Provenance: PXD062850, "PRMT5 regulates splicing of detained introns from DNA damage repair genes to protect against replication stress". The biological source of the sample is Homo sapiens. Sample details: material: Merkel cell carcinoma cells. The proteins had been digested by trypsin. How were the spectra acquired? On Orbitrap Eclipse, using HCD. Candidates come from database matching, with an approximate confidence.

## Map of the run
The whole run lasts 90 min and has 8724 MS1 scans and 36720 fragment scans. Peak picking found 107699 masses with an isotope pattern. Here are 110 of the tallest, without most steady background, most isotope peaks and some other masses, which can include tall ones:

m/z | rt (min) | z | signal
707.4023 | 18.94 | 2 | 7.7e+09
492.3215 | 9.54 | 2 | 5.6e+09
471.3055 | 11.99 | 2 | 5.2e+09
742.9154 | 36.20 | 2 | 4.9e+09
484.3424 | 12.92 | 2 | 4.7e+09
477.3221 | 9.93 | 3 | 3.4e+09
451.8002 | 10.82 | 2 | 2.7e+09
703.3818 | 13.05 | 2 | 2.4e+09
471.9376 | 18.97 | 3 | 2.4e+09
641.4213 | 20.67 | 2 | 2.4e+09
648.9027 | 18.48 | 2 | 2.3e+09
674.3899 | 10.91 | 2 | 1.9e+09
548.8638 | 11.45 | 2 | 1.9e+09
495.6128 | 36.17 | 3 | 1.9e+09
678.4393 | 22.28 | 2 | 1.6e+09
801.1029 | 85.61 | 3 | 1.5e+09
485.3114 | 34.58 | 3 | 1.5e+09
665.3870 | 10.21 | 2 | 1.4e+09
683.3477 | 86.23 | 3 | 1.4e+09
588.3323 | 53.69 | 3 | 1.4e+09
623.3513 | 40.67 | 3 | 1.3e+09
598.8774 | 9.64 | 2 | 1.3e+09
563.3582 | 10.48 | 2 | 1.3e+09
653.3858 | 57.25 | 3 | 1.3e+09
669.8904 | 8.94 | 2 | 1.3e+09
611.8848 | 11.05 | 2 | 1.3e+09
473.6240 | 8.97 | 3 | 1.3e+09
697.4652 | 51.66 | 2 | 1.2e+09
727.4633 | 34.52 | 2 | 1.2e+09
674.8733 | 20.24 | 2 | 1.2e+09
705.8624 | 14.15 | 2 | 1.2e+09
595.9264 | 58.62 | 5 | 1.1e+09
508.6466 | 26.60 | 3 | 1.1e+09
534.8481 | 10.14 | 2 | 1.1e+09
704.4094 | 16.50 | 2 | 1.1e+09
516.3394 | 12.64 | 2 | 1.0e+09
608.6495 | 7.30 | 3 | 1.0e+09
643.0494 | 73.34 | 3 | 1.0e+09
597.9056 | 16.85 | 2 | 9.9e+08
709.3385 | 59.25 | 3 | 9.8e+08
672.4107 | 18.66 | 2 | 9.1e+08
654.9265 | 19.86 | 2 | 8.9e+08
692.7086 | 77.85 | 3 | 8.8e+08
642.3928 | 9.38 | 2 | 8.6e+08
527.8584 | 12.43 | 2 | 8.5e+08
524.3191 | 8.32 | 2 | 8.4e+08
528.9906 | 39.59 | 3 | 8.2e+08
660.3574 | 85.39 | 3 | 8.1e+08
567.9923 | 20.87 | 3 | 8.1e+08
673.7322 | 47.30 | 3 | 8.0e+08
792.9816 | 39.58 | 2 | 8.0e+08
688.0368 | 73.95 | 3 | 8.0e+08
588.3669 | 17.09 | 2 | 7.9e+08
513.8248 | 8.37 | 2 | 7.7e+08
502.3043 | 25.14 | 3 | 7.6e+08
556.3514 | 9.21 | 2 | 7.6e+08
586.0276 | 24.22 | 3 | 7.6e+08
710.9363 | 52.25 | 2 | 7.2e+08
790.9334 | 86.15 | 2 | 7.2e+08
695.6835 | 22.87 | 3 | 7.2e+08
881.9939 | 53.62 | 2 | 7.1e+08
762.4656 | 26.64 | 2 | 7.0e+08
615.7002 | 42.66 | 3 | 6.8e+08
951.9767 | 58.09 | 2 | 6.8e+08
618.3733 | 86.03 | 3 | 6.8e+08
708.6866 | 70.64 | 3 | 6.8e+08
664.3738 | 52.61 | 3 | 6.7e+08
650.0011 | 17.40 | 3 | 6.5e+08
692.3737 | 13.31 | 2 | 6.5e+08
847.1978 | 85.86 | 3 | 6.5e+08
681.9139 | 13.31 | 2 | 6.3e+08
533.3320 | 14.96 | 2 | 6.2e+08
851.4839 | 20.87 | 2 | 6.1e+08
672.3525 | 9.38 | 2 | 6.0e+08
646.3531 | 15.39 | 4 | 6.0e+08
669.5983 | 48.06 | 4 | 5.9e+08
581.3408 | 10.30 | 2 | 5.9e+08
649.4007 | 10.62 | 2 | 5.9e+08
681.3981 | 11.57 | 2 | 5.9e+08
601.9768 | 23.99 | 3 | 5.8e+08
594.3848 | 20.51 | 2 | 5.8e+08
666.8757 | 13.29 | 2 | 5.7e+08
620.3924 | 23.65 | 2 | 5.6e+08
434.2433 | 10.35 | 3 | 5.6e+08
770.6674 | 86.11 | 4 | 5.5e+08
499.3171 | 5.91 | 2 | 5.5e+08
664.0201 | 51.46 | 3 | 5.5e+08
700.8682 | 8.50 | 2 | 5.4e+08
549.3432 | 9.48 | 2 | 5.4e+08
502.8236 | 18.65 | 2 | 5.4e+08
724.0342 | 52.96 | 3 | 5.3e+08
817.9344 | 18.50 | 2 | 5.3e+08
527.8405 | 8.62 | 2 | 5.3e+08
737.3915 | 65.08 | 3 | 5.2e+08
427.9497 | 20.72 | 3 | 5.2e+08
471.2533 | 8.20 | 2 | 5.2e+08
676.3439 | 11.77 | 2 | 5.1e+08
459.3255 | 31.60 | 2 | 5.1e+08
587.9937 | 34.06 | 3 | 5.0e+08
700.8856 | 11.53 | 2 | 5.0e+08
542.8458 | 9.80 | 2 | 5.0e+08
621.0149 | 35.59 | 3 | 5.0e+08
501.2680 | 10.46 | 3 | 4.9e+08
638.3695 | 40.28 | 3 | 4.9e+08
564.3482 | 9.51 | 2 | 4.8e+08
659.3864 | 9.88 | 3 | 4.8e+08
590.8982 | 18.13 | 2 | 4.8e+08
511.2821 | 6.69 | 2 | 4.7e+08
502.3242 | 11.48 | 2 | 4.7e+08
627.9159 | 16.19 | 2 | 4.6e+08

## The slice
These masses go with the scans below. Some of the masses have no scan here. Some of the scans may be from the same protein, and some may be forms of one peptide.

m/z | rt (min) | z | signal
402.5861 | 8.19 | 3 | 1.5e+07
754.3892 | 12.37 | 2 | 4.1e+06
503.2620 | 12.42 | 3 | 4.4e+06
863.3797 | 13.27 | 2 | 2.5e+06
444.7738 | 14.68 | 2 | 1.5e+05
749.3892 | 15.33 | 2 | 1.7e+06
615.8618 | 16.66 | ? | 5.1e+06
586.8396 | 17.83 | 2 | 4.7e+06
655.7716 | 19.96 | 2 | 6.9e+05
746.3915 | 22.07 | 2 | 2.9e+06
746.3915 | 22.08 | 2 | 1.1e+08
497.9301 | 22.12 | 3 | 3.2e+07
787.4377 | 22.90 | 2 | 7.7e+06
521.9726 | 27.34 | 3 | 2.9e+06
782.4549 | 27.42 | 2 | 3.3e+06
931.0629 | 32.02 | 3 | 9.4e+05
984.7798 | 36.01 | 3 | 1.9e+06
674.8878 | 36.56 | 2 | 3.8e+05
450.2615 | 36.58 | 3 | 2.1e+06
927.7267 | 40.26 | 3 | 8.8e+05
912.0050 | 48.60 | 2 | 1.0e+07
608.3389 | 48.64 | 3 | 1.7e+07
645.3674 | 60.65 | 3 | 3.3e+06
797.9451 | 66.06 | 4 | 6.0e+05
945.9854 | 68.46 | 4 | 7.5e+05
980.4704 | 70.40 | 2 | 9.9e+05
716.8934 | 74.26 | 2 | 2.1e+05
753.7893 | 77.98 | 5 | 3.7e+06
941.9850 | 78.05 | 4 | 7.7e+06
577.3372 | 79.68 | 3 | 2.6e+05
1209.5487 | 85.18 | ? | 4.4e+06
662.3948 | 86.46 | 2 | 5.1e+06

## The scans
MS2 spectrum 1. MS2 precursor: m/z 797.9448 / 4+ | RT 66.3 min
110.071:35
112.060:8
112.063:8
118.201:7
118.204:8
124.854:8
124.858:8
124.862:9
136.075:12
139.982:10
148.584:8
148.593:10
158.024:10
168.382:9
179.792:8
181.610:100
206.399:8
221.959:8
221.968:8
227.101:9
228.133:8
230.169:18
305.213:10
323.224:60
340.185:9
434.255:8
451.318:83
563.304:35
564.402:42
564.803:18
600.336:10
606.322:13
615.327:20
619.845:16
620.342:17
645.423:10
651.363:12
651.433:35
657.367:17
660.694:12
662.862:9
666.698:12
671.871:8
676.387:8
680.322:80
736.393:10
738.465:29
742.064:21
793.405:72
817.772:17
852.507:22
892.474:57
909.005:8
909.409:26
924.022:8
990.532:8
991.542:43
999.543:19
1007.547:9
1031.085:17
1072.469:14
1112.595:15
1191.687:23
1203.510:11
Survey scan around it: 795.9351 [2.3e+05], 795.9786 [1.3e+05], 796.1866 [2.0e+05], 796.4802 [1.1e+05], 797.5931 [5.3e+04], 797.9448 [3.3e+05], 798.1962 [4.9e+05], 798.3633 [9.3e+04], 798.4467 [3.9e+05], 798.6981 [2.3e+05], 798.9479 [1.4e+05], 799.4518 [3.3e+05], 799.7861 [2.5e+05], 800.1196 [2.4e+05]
Peptide call: unknown

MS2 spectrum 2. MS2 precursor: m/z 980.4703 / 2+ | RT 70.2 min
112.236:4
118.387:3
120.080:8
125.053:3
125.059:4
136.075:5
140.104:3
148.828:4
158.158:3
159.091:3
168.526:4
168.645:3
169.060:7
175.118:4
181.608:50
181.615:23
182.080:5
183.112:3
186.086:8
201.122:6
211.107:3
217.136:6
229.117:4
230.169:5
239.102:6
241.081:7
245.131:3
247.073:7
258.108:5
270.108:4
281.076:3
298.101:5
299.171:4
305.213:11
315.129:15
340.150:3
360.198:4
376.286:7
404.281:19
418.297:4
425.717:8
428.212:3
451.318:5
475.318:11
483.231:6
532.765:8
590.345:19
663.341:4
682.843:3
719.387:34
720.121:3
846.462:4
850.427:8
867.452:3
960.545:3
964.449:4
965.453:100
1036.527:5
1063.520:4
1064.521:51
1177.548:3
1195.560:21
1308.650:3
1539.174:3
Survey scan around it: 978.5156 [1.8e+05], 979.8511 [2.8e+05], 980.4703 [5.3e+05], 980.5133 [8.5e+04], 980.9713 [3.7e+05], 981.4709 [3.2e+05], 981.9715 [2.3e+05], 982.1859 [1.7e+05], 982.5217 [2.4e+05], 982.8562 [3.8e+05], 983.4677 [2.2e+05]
Peptide call: (tmtpro)-VADEMDVMLGQEVGY - near certain
Source protein: ATP-dependent RNA helicase DHX15 (DHX15, O43143)
Peak identities: b6 (965.453) | b7 (1064.521) | b4 (719.387) | b8 (1195.560) | b1 (404.281) | b3 (590.345) | internal-GQE (315.129) | intact tag (305.213) | b2 (475.318) | b5 (850.427) | internal-GQ (186.086) | a1 (376.286) | internal-MD (247.073) | internal-EV-CO (201.122) | y2 (239.102) | internal-ML-CO (217.136) | y1 (182.080) | imm Y (136.075) | a7 (1036.527) | internal-QE (258.108) | internal-EV (229.117) | internal-LGQ (299.171) | b8-H2O (1177.548) | internal-LGQE (428.212) | b9 (1308.650) | internal-EV-H2O (211.107) | internal-ML (245.131)

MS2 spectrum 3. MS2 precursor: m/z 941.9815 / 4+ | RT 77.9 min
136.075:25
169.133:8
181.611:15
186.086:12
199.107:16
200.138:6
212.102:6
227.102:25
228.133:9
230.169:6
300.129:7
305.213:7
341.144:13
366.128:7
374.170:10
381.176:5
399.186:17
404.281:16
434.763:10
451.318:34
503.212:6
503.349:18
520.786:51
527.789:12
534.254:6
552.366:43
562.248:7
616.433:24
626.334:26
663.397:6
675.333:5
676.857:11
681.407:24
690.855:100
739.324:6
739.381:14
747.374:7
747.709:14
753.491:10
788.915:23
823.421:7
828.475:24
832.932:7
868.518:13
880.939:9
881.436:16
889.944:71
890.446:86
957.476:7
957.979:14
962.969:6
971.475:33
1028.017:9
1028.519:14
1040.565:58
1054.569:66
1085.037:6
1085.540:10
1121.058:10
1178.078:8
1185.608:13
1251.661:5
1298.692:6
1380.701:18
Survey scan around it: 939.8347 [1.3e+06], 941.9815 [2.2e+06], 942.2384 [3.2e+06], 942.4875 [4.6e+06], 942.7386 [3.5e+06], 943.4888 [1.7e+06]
Peptide call: (tmtpro)-VVLHDGDPNEPVSDYINANIIMPEFETK(tmtpro) - very likely
Source protein: Tyrosine-protein phosphatase non-receptor type 11 (PTPN11, Q06124)
Peak identities: b10++ (690.855) | b14++ 13C (890.446) | b14++ (889.944) | y6 (1054.569) | b7 (1040.565) | b7++ (520.786) | y2 (552.366) | y1 (451.318) | b15++ (971.475) | b9++ (626.334) | internal-EP (227.102) | imm Y (136.075) | y3 (681.407) | b3 (616.433) | y4 (828.475) | b12++ (788.915) | b10 (1380.701) | b2 (503.349) | internal-PVSD (399.186) | b14-NH3++ (881.436) | b1 (404.281) | internal-EP-CO (199.107) | b16++ 13C (1028.519) | b11++ (739.381) | internal-PNE (341.144) | y7 (1185.608) | b5 (868.518) | y6++ (527.789) | internal-NA (186.086) | b17++ 13C (1085.540) | b4 (753.491) | internal-PEF (374.170) | b5++ (434.763) | b14-H2O++ (880.939) | internal-IN (228.133) | b16++ (1028.017) | internal-NAN (300.129) | internal-SDY (366.128) | internal-PVSDY (562.248) | intact tag (305.213) | b13-H2O++ (823.421) | internal-IN-CO (200.138) | b17++ (1085.037) | internal-PN (212.102) | internal-PEFE (503.212) | b15-NH3++ (962.969) | y3-H2O (663.397) | y8 (1298.692) | b9 (1251.661) | internal-PVSDYI (675.333)

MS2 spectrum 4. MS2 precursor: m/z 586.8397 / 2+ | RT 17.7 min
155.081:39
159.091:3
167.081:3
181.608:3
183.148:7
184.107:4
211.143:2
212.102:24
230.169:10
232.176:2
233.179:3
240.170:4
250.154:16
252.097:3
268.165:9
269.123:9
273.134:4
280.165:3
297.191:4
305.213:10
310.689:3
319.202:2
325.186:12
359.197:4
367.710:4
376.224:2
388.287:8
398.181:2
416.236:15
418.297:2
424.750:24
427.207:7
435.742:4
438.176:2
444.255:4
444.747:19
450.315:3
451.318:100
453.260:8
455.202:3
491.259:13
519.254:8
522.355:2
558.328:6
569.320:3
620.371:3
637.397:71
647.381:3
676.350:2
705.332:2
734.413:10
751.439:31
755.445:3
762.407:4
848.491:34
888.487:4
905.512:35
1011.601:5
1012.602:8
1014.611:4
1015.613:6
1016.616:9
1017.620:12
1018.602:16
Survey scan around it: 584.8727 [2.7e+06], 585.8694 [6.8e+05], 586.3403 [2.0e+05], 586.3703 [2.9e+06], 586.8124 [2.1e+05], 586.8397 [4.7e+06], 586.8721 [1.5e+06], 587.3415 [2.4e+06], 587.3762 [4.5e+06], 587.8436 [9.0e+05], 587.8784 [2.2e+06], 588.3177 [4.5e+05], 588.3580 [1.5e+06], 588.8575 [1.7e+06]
Peptide call: GPLGPNWK(tmtpro) - near certain
Source protein: Phosphatidylinositol transfer protein beta isoform (PITPNB, P48739) (or a close relative)
Peak identities: y1 (451.318) | y2 (637.397) | b2 (155.081) | y5 (905.512) | y4 (848.491) | y3 (751.439) | internal-PN (212.102) | y4++ (424.750) | y5-NH3++ (444.747) | b3-H2O (250.154) | y6 (1018.602) | y4-NH3++ (416.236) | b4 (325.186) | y3-NH3 (734.413) | intact tag (305.213) | internal-GPN (269.123) | b3 (268.165) | b6-NH3 (519.254) | y5++ (453.260) | internal-PL-CO (183.148) | y7++ (558.328) | a4 (297.191) | y5-NH3 (888.487) | a3 (240.170) | internal-PN-CO (184.107) | internal-GPNW (455.202) | imm W (159.091) | y2-NH3 (620.371) | internal-PNW (398.181) | internal-PL (211.143) | b7-NH3 (705.332)

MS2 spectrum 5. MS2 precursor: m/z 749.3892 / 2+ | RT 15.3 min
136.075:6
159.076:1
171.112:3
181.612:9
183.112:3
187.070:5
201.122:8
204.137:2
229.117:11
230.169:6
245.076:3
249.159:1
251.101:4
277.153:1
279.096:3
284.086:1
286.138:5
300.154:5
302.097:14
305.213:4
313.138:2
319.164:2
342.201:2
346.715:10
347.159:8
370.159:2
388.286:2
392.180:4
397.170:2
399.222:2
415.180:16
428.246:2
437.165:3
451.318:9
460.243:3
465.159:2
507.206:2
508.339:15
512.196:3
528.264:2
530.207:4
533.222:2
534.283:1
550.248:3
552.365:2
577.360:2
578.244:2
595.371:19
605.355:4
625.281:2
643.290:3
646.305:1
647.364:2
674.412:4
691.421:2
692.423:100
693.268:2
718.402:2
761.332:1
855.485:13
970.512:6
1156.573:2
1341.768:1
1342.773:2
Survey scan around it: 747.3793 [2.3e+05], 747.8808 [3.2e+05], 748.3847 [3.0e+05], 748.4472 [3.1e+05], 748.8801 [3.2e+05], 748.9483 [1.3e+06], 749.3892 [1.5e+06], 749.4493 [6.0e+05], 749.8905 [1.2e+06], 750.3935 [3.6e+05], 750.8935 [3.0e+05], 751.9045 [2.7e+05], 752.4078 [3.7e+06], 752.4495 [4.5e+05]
Peptide call: LDLGEDYPSGK(tmtpro) - near certain
Source protein: ATP-dependent RNA helicase DHX15 (DHX15, O43143)
Peak identities: y4 (692.423) | y3 (595.371) | internal-DLGE (415.180) | y2 (508.339) | internal-GED (302.097) | y5 (855.485) | b2 (229.117) | y1 (451.318) | a2 (201.122) | imm Y (136.075) | y6 (970.512) | internal-LGE (300.154) | internal-GE (187.070) | internal-DLG (286.138) | y4-H2O (674.412) | intact tag (305.213) | internal-DY-CO (251.101) | internal-LG (171.112) | internal-DY (279.096) | b6 (643.290) | internal-ED (245.076) | internal-GEDY (465.159) | y5++ (428.246) | b6-H2O (625.281) | b3 (342.201) | y8 (1156.573) | y3-H2O (577.360) | b5 (528.264) | b4 (399.222) | internal-GE-CO (159.076) | internal-GED-H2O (284.086)

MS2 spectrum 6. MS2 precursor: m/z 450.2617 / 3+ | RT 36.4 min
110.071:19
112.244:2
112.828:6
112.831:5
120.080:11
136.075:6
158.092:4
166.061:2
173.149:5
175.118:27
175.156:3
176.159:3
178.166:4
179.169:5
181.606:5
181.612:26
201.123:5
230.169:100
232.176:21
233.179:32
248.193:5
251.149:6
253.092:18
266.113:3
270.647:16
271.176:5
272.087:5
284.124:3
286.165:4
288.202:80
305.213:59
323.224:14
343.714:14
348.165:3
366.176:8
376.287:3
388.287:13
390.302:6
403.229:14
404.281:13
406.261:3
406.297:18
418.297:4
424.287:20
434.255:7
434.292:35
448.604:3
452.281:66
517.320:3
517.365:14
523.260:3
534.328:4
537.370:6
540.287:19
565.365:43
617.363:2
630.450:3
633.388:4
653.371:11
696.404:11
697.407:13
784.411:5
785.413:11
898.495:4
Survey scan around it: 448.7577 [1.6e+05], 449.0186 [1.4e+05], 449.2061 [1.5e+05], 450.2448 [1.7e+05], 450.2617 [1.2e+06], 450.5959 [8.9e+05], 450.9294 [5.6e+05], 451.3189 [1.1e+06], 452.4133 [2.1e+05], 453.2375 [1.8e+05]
Peptide call: (tmtpro)-FIMLHDIR - near certain
Source protein: Trafficking protein particle complex subunit 2 (TRAPPC2, P0DI81)
Peak identities: y2 (288.202) | b1 (452.281) | intact tag (305.213) | b2 (565.365) | y1 (175.118) | a1 (424.287) | imm H (110.071) | y4 (540.287) | internal-HD (253.092) | y4++ (270.647) | y3 (403.229) | y5 (653.371) | imm F (120.080) | b3 (696.404) | internal-LHD (366.176) | internal-LH (251.149) | a2 (537.370) | y2-NH3 (271.176) | y6 (784.411) | y1-NH3 (158.092) | y4-NH3 (523.260)

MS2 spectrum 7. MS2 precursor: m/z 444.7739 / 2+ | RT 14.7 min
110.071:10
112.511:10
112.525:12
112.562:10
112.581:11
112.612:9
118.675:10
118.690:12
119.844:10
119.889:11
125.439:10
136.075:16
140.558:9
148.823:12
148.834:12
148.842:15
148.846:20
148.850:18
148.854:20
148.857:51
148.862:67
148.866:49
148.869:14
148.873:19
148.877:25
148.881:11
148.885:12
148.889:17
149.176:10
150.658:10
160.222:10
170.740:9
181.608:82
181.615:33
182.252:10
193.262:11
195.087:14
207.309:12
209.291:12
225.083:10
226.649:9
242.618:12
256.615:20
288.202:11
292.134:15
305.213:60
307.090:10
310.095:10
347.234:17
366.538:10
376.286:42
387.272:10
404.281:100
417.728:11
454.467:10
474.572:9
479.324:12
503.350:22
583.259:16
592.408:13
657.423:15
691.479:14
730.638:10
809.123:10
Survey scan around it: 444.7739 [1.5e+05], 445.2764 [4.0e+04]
Peptide call: no peptide assigned

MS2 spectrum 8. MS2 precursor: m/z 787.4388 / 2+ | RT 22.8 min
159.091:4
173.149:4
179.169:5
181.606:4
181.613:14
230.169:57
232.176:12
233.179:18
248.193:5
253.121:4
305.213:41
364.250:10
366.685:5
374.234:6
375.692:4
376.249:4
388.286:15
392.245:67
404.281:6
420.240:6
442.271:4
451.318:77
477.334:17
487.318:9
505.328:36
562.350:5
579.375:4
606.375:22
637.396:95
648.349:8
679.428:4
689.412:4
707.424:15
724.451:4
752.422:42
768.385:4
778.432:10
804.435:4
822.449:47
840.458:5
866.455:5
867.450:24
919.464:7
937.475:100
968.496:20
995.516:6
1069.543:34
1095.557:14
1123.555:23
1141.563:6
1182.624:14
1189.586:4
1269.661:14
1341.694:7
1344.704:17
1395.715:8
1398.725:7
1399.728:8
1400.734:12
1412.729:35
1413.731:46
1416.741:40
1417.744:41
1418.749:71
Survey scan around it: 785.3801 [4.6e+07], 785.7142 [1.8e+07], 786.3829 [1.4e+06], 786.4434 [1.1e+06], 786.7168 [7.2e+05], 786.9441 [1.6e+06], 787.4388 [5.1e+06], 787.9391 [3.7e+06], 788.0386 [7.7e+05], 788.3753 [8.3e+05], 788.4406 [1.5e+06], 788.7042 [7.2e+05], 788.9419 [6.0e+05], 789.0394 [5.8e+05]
Peptide call: (tmtpro)-SITTDDWK(tmtpro) - near certain
Source protein: Leukotriene A-4 hydrolase (LTA4H, P09960)
Peak identities: b6 (937.475) | y2 (637.396) | y1 (451.318) | b1 (392.245) | b5 (822.449) | y3 (752.422) | intact tag (305.213) | b2 (505.328) | y6 (1069.543) | y4 (867.450) | b7 (1123.555) | b3 (606.375) | y5 (968.496) | a2 (477.334) | b4 (707.424) | a7 (1095.557) | y7 (1182.624) | a1 (364.250) | parent-H2O++ (778.432) | b2-H2O (487.318) | b6-H2O (919.464) | imm W (159.091) | b4-H2O (689.412) | b5-H2O (804.435) | a4 (679.428)

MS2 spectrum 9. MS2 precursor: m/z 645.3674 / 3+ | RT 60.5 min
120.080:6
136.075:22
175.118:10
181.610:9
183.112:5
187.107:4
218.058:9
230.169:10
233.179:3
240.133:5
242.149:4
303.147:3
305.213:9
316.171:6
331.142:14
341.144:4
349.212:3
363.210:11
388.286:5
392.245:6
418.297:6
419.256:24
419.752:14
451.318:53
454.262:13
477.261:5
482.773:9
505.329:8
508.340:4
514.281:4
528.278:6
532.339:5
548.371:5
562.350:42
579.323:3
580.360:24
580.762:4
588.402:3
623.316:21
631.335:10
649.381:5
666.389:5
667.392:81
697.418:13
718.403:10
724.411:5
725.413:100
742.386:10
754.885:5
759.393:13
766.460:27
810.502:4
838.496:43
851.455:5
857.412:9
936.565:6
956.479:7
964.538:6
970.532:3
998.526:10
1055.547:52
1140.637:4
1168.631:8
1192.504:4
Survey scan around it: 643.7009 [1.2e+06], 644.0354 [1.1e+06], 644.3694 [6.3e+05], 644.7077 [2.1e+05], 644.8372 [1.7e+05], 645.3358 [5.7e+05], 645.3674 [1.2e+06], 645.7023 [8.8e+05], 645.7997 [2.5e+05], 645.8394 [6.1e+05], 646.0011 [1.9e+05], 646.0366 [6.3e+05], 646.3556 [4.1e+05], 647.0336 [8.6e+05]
Peptide call: (tmtpro)-SLGYLC(cam)GLVSEK(tmtpro) - near certain
Source protein: Trafficking protein particle complex subunit 10 (TRAPPC10, P48553)
Peak identities: b4 (725.413) | y3 (667.392) | y1 (451.318) | b7 (1055.547) | b5 (838.496) | b3 (562.350) | y4 (766.460) | y2 (580.360) | imm Y (136.075) | internal-LC(cam)G (331.142) | a4 (697.418) | b6 (998.526) | intact tag (305.213) | internal-C(cam)G (218.058) | b8 (1168.631) | b2 (505.329) | b1 (392.245) | y6 (936.565) | y10+++ (477.261) | y3-H2O (649.381) | a5 (810.502) | a8 (1140.637) | internal-VS (187.107) | a6 (970.532)

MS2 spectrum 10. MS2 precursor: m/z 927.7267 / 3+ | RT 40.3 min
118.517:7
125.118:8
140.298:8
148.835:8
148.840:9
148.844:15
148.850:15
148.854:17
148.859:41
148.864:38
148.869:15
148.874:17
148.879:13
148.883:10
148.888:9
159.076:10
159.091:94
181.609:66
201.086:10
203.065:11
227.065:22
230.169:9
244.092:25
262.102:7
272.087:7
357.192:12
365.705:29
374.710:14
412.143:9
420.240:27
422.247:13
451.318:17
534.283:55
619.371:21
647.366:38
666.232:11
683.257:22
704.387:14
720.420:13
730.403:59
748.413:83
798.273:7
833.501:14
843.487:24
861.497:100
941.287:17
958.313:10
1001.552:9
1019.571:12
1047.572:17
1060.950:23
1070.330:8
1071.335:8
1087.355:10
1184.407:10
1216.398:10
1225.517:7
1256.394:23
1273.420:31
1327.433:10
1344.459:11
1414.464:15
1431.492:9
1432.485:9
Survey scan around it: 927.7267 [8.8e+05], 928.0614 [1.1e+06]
Peptide call: (tmtpro)-DNLTLWTSDSAGEEC(cam)DAAEGAEN with a sodium ion in place of a proton (+21.982 Da); the site is not settled - very likely
Source protein: 14-3-3 protein theta (YWHAQ, P27348)
Peak identities: b5 (861.497) | imm W (159.091) | b4 (748.413) | b4-H2O (730.403) | b2 (534.283) | b3 (647.366) | y12 (1273.420) | b1 (420.240) | b5-H2O (843.487) | y12-NH3 (1256.394) | y7 (683.257) | a3 (619.371) | y9-NH3 (941.287) | b6 (1047.572) | y14-NH3 (1414.464) | a5 (833.501) | a4 (720.420) | y7-NH3 (666.232) | internal-SD (203.065) | y13 (1344.459) | internal-SA (159.076) | y11 (1216.398) | y13-NH3 (1327.433) | internal-AE (201.086) | y10 (1087.355) | y9 (958.313) | y14 13C (1432.485) | y14 (1431.492) | y4 (412.143) | y10-NH3 13C (1071.335) | y10-NH3 (1070.330)

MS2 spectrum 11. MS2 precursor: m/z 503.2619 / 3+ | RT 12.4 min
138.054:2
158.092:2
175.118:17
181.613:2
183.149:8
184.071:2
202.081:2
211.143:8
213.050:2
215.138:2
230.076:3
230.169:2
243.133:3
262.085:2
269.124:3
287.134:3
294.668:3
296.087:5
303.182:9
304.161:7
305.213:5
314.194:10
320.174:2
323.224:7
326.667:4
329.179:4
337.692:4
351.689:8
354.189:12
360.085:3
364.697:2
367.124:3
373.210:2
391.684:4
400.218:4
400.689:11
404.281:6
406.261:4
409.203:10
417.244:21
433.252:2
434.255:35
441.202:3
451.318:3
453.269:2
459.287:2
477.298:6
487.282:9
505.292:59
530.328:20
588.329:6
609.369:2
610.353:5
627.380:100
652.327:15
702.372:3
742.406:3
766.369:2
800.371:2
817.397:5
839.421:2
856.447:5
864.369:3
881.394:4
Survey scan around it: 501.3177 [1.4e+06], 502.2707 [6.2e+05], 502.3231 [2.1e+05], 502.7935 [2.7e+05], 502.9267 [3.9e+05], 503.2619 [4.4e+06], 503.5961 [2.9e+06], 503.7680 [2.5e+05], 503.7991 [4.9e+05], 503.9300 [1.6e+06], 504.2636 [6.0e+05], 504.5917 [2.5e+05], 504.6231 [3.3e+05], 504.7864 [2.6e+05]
Peptide call: (tmtpro)-EAM(ox)NDPLLER - near certain
Source protein: ATP-dependent RNA helicase DHX15 (DHX15, O43143)
Peak identities: y5 (627.380) | b2 (505.292) | b1 (434.255) | y3 (417.244) | y4 (530.328) | y1 (175.118) | b3 (652.327) | y5++ (314.194) | b2-H2O (487.282) | internal-PL-CO (183.149) | internal-PL (211.143) | y2 (304.161) | b3-CH4SO (588.329) | a2 (477.298) | y5-NH3 (610.353) | intact tag (305.213) | b5-CH4SO (817.397) | y7 (856.447) | a1 (406.261) | b5 (881.394) | y3-NH3 (400.218) | y2-NH3 (287.134) | internal-ND (230.076) | y6 (742.406) | internal-LE (243.133) | b4-CH4SO (702.372) | b5-NH3 (864.369) | y1-NH3 (158.092) | internal-PLLE (453.269) | b4 (766.369) | y5-H2O (609.369) | internal-M(ox)N (262.085) | internal-ND-CO (202.081) | internal-LE-CO (215.138) | y7-NH3 (839.421)

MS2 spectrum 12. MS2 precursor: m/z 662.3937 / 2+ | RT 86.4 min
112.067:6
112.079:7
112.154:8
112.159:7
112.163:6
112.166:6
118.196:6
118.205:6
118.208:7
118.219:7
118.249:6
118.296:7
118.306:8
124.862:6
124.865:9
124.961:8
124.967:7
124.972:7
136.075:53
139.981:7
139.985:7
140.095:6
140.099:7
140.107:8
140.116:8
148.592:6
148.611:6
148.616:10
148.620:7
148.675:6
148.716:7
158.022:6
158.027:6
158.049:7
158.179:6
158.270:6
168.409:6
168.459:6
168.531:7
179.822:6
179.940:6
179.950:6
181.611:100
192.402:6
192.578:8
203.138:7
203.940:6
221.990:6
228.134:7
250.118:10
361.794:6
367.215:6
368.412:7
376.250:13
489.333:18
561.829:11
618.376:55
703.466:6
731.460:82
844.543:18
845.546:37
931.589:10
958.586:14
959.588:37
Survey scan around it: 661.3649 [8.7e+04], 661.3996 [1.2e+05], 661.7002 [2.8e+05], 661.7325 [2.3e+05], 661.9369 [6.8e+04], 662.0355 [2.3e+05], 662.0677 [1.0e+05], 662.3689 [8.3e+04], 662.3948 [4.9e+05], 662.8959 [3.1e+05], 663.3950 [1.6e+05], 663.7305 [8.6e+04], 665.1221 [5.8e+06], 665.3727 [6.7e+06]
Peptide call: (tmtpro)-ALELLNYLA - near certain
Source protein: ATP-dependent RNA helicase DHX15 (DHX15, O43143)
Peak identities: b4 (731.460) | b3 (618.376) | imm Y (136.075) | b2 (489.333) | b5 (844.543) | b6 (958.586) | b1 (376.250) | y2 (203.138) | a4 (703.466)

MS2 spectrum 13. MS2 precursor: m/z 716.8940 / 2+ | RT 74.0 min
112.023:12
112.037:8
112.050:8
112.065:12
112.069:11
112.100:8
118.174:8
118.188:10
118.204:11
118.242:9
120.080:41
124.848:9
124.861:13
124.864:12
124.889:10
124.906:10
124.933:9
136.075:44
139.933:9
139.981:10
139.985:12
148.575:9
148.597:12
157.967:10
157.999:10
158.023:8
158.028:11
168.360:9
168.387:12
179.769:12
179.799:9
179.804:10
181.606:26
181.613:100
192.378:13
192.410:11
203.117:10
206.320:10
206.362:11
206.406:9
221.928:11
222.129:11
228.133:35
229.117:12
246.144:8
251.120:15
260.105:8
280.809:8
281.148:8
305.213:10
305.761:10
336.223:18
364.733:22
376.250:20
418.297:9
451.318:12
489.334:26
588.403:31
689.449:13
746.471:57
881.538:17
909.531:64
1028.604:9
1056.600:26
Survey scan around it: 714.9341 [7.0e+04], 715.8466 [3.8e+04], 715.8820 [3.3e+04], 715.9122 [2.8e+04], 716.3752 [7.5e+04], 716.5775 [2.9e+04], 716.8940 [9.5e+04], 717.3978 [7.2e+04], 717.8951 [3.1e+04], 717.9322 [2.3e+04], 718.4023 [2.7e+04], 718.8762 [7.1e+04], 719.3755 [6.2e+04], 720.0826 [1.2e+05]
Peptide call: (tmtpro)-ALVTGYFMQV - near certain
Source protein: ATP-dependent RNA helicase DHX15 (DHX15, O43143)
Peak identities: b6 (909.531) | b5 (746.471) | imm Y (136.075) | imm F (120.080) | y2-H2O (228.133) | b3 (588.403) | b2 (489.334) | b7 (1056.600) | b1 (376.250) | a6 (881.538) | b4 (689.449) | y2-NH3 (229.117) | intact tag (305.213) | a7 (1028.604) | y2 (246.144)

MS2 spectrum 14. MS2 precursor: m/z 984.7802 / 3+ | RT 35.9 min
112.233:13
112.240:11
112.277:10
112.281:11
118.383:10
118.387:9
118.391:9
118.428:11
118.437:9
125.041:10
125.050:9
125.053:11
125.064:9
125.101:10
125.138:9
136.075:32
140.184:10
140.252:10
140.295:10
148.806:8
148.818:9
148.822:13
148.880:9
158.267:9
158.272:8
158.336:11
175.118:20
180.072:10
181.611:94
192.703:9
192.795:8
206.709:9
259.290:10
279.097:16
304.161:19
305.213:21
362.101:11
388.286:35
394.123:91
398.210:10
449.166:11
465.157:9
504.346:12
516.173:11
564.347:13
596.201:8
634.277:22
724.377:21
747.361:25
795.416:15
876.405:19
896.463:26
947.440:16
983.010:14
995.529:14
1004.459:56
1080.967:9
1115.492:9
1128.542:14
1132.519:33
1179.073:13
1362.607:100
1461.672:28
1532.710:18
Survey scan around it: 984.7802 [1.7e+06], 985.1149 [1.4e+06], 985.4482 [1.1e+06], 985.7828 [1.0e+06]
Peptide call: YDDMATC(cam)MK(tmtpro)AVTEQGAELSNEER - near certain
Source protein: 14-3-3 protein theta (YWHAQ, P27348)
Peak identities: y12 (1362.607) | b3 (394.123) | y9 (1004.459) | y10 (1132.519) | imm Y (136.075) | y13 (1461.672) | y6 (747.361) | y5 (634.277) | internal-C(cam)MK(tmtpro) (724.377) | intact tag (305.213) | y1 (175.118) | y7 (876.405) | y2 (304.161) | y14 (1532.710) | b2 (279.097) | y8 (947.440) | internal-C(cam)MK(tmtpro)A (795.416) | y17++ (1128.542) | y15++ (983.010) | y18++ (1179.073) | internal-MK(tmtpro) (564.347) | internal-K(tmtpro)A (504.346) | internal-DDM (362.101) | y10-NH3 (1115.492) | b5 (596.201)

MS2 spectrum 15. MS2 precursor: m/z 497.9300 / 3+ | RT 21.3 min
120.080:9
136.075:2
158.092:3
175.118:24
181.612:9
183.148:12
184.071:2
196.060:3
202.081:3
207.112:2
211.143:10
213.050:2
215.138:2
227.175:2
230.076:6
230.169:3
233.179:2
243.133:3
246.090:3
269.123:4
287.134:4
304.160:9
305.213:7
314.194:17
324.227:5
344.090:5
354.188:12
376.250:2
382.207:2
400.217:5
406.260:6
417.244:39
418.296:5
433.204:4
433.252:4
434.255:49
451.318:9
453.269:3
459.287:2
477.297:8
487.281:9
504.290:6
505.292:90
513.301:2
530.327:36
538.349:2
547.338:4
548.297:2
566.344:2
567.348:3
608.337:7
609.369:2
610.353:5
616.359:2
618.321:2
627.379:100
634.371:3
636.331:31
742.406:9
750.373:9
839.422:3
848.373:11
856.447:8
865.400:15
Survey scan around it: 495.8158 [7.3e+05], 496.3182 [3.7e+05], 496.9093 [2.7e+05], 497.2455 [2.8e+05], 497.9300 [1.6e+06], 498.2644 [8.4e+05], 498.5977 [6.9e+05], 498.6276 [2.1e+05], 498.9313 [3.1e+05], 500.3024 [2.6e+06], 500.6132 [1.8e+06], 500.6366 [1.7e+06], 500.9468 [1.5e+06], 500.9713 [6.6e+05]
Compared with scan 11, this peptide measures about 16.00 Da lighter. Shared peaks include that scan's y1, y2, y3, y4, y5, y5++, y6 and y7. Shifted by that mass: that scan's b3 to 636.331, b4 to 750.373, b5 to 865.400.
Peptide call: (tmtpro)-EAMNDPLLER - near certain
Source protein: ATP-dependent RNA helicase DHX15 (DHX15, O43143)
Peak identities: y5 (627.379) | b2 (505.292) | b1 (434.255) | y3 (417.244) | y4 (530.327) | b3 (636.331) | y1 (175.118) | y5++ (314.194) | b5 (865.400) | internal-PL-CO (183.148) | b5-NH3 (848.373) | internal-PL (211.143) | b4 (750.373) | b2-H2O (487.281) | y6 (742.406) | y2 (304.160) | a2 (477.297) | y7 (856.447) | a3 (608.337) | intact tag (305.213) | a1 (406.260) | internal-ND (230.076) | y3-NH3 (400.217) | y5-NH3 (610.353) | internal-PLL (324.227) | y2-NH3 (287.134) | internal-ND-CO (202.081) | y7-NH3 (839.422) | internal-LE (243.133) | internal-PLLE (453.269) | y1-NH3 (158.092) | internal-MN (246.090) | y4-NH3 (513.301) | b3-H2O (618.321) | y5-H2O (609.369) | internal-LL (227.175) | internal-LE-CO (215.138)

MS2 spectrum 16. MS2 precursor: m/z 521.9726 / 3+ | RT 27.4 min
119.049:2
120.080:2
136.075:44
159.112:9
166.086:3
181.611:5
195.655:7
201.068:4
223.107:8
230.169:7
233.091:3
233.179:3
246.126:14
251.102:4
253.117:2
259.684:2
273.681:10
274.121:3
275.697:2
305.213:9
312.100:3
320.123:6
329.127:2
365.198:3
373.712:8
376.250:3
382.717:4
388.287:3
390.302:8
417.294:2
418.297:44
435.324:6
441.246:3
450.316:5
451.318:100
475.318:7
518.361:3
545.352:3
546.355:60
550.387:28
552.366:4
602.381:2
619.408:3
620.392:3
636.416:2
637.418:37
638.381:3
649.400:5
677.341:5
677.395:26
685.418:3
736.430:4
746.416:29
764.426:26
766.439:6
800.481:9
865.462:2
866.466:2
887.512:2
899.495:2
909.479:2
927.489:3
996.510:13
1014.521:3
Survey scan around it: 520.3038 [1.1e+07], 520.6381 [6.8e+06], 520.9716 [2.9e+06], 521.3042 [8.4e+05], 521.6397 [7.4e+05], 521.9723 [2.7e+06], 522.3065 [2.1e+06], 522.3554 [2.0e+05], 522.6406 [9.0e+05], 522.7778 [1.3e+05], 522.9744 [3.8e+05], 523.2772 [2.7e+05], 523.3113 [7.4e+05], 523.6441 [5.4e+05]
Peptide call: (tmtpro)-IQMSYSVK(tmtpro) - near certain
Source protein: Transmembrane 9 superfamily member 3 (TM9SF3, Q9HD45)
Peak identities: y1 (451.318) | b2 (546.355) | b1 (418.297) | imm Y (136.075) | y3 (637.418) | b4-H2O (746.416) | y2 (550.387) | b4 (764.426) | b3 (677.395) | b6-H2O (996.510) | intact tag (305.213) | y4 (800.481) | internal-SY-CO (223.107) | a1 (390.302) | a3 (649.400) | internal-SY (251.102) | a4 (736.430) | b5 (927.489) | b6 (1014.521) | internal-SY-H2O (233.091) | y3-NH3 (620.392) | a2 (518.361) | y3-H2O (619.408) | y5 (887.512) | a5 (899.495) | b5-H2O (909.479) | y2++ (275.697)

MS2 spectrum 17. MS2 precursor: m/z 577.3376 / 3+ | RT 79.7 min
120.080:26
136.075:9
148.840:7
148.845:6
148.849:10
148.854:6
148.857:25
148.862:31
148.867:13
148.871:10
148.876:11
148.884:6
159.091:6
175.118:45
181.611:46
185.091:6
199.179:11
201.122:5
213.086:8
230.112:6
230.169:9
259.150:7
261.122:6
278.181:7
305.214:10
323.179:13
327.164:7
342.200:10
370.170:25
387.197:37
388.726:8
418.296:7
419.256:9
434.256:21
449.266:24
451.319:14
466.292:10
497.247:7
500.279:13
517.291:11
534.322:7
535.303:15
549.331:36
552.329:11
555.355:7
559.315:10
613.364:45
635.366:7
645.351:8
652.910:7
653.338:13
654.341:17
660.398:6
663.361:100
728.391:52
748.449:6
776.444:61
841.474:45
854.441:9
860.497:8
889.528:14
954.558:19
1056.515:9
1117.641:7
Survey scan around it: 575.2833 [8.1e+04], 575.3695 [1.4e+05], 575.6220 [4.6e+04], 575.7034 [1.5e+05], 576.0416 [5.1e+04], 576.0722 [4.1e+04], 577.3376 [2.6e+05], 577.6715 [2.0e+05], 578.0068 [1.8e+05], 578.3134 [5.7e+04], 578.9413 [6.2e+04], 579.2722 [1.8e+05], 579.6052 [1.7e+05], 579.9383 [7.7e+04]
Peptide call: (tmtpro)-ETQILLDLLPDR - near certain
Source protein: N6-Methyl-AMP deaminase (MAPDA, Q6DHV7)
Peak identities: b3 (663.361) | b4 (776.444) | y6 (728.391) | y5 (613.364) | y7 (841.474) | y1 (175.118) | y3 (387.197) | y3-NH3 (370.170) | b1 (434.256) | y8 (954.558) | b2 (535.303) | b5 (889.528) | y4 (500.279) | b2-H2O (517.291) | internal-LLD (342.200) | intact tag (305.214) | b3-H2O (645.351) | internal-PD (213.086) | a3 (635.366) | y9++ (534.322) | b7 (1117.641) | internal-TQ (230.112) | internal-PD-CO (185.091) | a4 (748.449)

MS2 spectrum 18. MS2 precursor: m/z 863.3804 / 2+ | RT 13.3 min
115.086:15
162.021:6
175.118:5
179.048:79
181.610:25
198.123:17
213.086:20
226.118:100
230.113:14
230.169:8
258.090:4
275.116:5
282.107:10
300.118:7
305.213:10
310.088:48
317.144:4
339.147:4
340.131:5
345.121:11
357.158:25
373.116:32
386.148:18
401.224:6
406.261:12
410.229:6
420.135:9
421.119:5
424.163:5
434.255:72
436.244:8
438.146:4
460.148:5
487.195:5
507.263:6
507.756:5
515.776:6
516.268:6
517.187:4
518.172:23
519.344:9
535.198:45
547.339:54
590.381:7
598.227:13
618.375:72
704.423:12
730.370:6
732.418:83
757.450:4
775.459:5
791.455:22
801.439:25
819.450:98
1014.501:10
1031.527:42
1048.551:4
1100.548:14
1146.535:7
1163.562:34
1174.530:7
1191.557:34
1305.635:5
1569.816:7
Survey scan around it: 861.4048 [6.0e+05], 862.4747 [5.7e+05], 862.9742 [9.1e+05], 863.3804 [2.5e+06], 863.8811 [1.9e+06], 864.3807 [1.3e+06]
Peptide call: (tmtpro)-ELANSPDC(cam)PQMC(cam) - near certain
Source protein: Phosphatidylinositol transfer protein beta isoform (PITPNB, P48739)
Peak identities: internal-PQ (226.118) | b5 (819.450) | b4 (732.418) | y1 (179.048) | b1 (434.255) | b3 (618.375) | b2 (547.339) | y2 (310.088) | y4 (535.198) | b7 (1031.527) | b8 (1191.557) | a8 (1163.562) | internal-PDC(cam) (373.116) | internal-PQM (357.158) | b5-H2O (801.439) | y4-NH3 (518.172) | a5 (791.455) | internal-PD (213.086) | internal-C(cam)PQ (386.148) | internal-PQ-CO (198.123) | internal-PDC(cam)PQ (598.227) | a1 (406.261) | a4 (704.423) | b7-NH3 (1014.501) | internal-SPD-H2O (282.107) | intact tag (305.213) | y3-H2O (420.135) | a2 (519.344) | b8-NH3 (1174.530) | internal-SPD (300.118) | a3 (590.381) | y3-NH3 (421.119) | internal-SPDC(cam) (460.148) | internal-C(cam)P (258.090) | y4-H2O (517.187) | y3 (438.146)

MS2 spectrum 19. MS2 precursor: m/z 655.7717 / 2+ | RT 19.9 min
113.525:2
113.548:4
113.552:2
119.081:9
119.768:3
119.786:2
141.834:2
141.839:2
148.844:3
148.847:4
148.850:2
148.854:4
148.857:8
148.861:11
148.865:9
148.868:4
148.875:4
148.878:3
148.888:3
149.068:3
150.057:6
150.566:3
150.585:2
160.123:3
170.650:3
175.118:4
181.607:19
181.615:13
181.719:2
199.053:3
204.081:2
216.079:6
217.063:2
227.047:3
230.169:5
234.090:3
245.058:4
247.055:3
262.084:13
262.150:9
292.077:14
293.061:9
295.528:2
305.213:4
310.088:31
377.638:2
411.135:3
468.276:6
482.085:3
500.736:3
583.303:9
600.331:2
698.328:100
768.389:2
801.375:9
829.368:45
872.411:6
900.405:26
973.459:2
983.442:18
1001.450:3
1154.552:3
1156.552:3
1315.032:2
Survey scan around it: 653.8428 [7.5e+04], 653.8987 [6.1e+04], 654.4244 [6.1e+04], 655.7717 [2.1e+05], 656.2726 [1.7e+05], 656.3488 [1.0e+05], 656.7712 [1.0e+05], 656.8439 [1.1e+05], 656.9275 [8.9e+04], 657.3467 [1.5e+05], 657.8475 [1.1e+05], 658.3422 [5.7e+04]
Peptide call: (tmtpro)-YDDMATC(cam)M - near certain
Source protein: 14-3-3 protein theta (YWHAQ, P27348)
Peak identities: b3 (698.328) | b4 (829.368) | y2 (310.088) | b5 (900.405) | b6-H2O (983.442) | y2-H2O (292.077) | internal-TC(cam) (262.084) | b2 (583.303) | a4 (801.375) | y1 (150.057) | a5 (872.411) | b1 (468.276) | intact tag (305.213) | b6 (1001.450) | internal-TC(cam)-CO (234.090) | y3 (411.135) | a6 (973.459)

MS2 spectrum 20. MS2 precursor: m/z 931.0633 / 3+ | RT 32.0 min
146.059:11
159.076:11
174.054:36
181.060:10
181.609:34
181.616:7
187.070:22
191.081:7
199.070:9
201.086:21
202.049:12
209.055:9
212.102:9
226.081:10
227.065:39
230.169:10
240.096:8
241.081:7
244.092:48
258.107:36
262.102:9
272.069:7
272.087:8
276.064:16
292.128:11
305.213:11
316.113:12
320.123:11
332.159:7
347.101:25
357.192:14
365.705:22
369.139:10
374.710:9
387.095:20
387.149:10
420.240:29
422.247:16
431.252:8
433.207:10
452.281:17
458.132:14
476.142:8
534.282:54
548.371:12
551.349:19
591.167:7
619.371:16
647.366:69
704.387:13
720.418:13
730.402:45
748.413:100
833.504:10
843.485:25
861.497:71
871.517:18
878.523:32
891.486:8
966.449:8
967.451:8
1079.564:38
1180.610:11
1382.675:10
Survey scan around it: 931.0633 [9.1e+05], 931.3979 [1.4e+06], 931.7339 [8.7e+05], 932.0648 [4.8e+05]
Peptide call: (tmtpro)-DNLTLW(diox)TSDSAGEEC(cam)DAAEGAEN - toss-up
Source protein: 14-3-3 protein theta (YWHAQ, P27348), if the peptide is right
Peak identities: b4 (748.413) | b5 (861.497) | b3 (647.366) | b2 (534.282) | y2-H2O (244.092) | b4-H2O (730.402) | b6 (1079.564) | internal-AGE (258.107) | b1 (420.240) | b5-H2O (843.485) | internal-C(cam)DA (347.101) | internal-GE (187.070) | internal-AE (201.086) | a3 (619.371) | internal-C(cam)D (276.064) | a4 (720.418) | y3-NH3 (316.113) | b7 (1180.610) | internal-W(diox)T (320.123) | internal-W(diox)T-CO (292.128) | intact tag (305.213) | internal-SA (159.076) | b9 (1382.675) | internal-TLW(diox) (433.207) | internal-AGEE (387.149) | a5 (833.504) | y2 (262.102) | internal-AGE-H2O (240.096) | internal-GEEC(cam) (476.142) | internal-LW(diox) (332.159)

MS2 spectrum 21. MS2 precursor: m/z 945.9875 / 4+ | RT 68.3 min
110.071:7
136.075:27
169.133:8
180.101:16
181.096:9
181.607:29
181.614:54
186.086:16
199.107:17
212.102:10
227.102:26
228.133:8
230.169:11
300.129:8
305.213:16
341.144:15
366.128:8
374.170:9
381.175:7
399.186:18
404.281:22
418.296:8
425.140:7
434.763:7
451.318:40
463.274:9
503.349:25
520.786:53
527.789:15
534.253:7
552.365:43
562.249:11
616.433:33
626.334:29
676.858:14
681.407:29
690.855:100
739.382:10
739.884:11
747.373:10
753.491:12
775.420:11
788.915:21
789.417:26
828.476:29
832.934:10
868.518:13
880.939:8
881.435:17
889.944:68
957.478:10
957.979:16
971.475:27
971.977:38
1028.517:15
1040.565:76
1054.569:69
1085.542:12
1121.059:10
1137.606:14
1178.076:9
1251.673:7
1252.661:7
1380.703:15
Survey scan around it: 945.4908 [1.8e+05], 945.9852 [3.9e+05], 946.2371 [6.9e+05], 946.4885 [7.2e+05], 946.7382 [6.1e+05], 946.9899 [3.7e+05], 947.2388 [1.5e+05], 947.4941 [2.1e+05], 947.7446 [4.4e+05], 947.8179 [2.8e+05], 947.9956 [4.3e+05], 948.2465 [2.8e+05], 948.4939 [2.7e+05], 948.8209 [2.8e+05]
Relative to scan 3, this peptide measures about 16.02 Da heavier. Shared peaks include that scan's b14++, b15++, y1, y2, y3, y4, y6 and y6++.
Peptide call: (tmtpro)-VVLHDGDPNEPVSDYINANIIM(ox)PEFETK(tmtpro) - near certain
Source protein: Tyrosine-protein phosphatase non-receptor type 11 (PTPN11, Q06124)
Peak identities: b10++ (690.855) | b7 (1040.565) | y6 (1054.569) | b14++ (889.944) | b7++ (520.786) | y2 (552.365) | y1 (451.318) | b15++ 13C (971.977) | b3 (616.433) | y4 (828.476) | b9++ (626.334) | y3 (681.407) | imm Y (136.075) | b15++ (971.475) | internal-EP (227.102) | b12++ 13C (789.417) | b2 (503.349) | b1 (404.281) | b12++ (788.915) | internal-PVSD (399.186) | internal-EP-CO (199.107) | b14-NH3++ (881.435) | intact tag (305.213) | internal-NA (186.086) | internal-PNE (341.144) | y6++ (527.789) | b10 (1380.703) | y7-CH4SO (1137.606) | b5 (868.518) | b4 (753.491) | internal-PVSDY (562.249) | b11++ 13C (739.884) | b11++ (739.382) | internal-PN (212.102) | internal-PEF (374.170) | b6++ (463.274) | internal-SDY (366.128) | b14-H2O++ (880.939) | internal-IN (228.133) | internal-NAN (300.129) | internal-HDGD (425.140) | imm H (110.071) | b5++ (434.763)

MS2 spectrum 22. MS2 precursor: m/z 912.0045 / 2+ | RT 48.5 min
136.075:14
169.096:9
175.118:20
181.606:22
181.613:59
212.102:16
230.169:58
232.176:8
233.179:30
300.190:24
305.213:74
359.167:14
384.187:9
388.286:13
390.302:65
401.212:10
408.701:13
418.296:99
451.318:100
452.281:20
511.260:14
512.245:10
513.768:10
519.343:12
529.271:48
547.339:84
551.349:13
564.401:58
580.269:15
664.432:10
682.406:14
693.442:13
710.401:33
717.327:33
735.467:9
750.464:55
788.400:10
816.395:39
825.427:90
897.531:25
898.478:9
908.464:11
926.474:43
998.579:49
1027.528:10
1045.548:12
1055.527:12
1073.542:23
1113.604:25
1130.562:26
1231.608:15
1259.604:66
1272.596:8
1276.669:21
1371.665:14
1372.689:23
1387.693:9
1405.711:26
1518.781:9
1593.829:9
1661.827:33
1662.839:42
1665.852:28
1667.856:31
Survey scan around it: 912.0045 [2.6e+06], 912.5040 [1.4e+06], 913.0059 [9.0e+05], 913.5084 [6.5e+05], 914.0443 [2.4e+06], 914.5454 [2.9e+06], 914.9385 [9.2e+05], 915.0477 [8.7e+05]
Peptide call: (tmtpro)-IEYDTFGELK(tmtpro) - near certain
Source protein: Fumarate hydratase, mitochondrial (FH, P07954)
Peak identities: y1 (451.318) | b1 (418.296) | b4 (825.427) | b2 (547.339) | intact tag (305.213) | b8 (1259.604) | a1 (390.302) | y2 (564.401) | y4 (750.464) | y6 (998.579) | b5 (926.474) | b3 (710.401) | b7 (1130.562) | y9 (1405.711) | y7 (1113.604) | y5 (897.531) | b6 (1073.542) | b9 (1372.689) | y8 (1276.669) | a8 (1231.608) | imm Y (136.075) | a3 (682.406) | y3 (693.442) | a6 (1045.548) | a2 (519.343) | b6-H2O (1055.527) | b5-H2O (908.464) | a5 (898.478) | y9-H2O (1387.693)

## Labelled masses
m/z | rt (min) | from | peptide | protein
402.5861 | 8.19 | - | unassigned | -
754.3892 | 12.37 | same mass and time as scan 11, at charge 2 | (tmtpro)-EAM(ox)NDPLLER | DHX15
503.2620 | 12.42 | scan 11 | (tmtpro)-EAM(ox)NDPLLER | DHX15
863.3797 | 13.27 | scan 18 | (tmtpro)-ELANSPDC(cam)PQMC(cam) | PITPNB
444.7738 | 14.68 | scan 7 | unassigned | -
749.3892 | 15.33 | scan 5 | LDLGEDYPSGK(tmtpro) | DHX15
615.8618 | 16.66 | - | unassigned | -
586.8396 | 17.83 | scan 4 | GPLGPNWK(tmtpro) | PITPNB (or a close relative)
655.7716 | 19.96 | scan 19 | (tmtpro)-YDDMATC(cam)M | YWHAQ
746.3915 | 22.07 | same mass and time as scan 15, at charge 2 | (tmtpro)-EAMNDPLLER | DHX15
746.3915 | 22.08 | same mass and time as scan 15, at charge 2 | (tmtpro)-EAMNDPLLER | DHX15
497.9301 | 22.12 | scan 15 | (tmtpro)-EAMNDPLLER | DHX15
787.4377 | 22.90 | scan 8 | (tmtpro)-SITTDDWK(tmtpro) | LTA4H
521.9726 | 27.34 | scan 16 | (tmtpro)-IQMSYSVK(tmtpro) | TM9SF3
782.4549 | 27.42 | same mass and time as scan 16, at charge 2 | (tmtpro)-IQMSYSVK(tmtpro) | TM9SF3
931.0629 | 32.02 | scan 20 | (tmtpro)-DNLTLW(diox)TSDSAGEEC(cam)DAAEGAEN (only a guess) | YWHAQ, if the peptide is right
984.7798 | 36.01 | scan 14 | YDDMATC(cam)MK(tmtpro)AVTEQGAELSNEER | YWHAQ
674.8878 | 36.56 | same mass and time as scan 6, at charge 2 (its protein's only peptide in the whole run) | (tmtpro)-FIMLHDIR | TRAPPC2 (rests on one peptide)
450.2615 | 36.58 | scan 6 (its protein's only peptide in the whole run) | (tmtpro)-FIMLHDIR | TRAPPC2 (rests on one peptide)
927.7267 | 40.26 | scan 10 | (tmtpro)-DNLTLWTSDSAGEEC(cam)DAAEGAEN and a sodium ion in place of a proton (+21.982 Da), position not fixed by the fragments | YWHAQ
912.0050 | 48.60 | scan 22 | (tmtpro)-IEYDTFGELK(tmtpro) | FH
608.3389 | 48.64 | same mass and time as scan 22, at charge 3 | (tmtpro)-IEYDTFGELK(tmtpro) | FH
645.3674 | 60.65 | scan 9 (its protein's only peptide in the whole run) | (tmtpro)-SLGYLC(cam)GLVSEK(tmtpro) | TRAPPC10 (rests on one peptide)
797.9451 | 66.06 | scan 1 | unassigned | -
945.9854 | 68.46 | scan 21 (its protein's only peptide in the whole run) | (tmtpro)-VVLHDGDPNEPVSDYINANIIM(ox)PEFETK(tmtpro) | PTPN11 (rests on one peptide)
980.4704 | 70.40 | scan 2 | (tmtpro)-VADEMDVMLGQEVGY | DHX15
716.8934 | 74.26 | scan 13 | (tmtpro)-ALVTGYFMQV | DHX15
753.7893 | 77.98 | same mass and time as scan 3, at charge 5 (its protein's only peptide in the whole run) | (tmtpro)-VVLHDGDPNEPVSDYINANIIMPEFETK(tmtpro) | PTPN11 (rests on one peptide)
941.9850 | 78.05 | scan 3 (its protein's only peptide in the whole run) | (tmtpro)-VVLHDGDPNEPVSDYINANIIMPEFETK(tmtpro) | PTPN11 (rests on one peptide)
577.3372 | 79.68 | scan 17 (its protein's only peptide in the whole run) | (tmtpro)-ETQILLDLLPDR | MAPDA (rests on one peptide)
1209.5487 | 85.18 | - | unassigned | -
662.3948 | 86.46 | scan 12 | (tmtpro)-ALELLNYLA | DHX15

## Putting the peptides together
- Scans 2, 5, 11, 12, 13 and 15: 5 peptides of ATP-dependent RNA helicase DHX15 (DHX15, O43143). These scans cover residues 7-17, 205-219, 244-253, 539-547 and 692-701 of its 795 residues.
- Scans 4 and 18: 2 peptides of Phosphatidylinositol transfer protein beta isoform (PITPNB, P48739). These scans cover residues 171-178 and 180-191 of its 271 residues. 1 of the peptides could also come from a close relative.
- Scans 10, 14 and 19: 3 peptides of 14-3-3 protein theta (YWHAQ, P27348). These scans cover residues 19-41 and 223-245 of its 245 residues. Scan 20 may belong here too.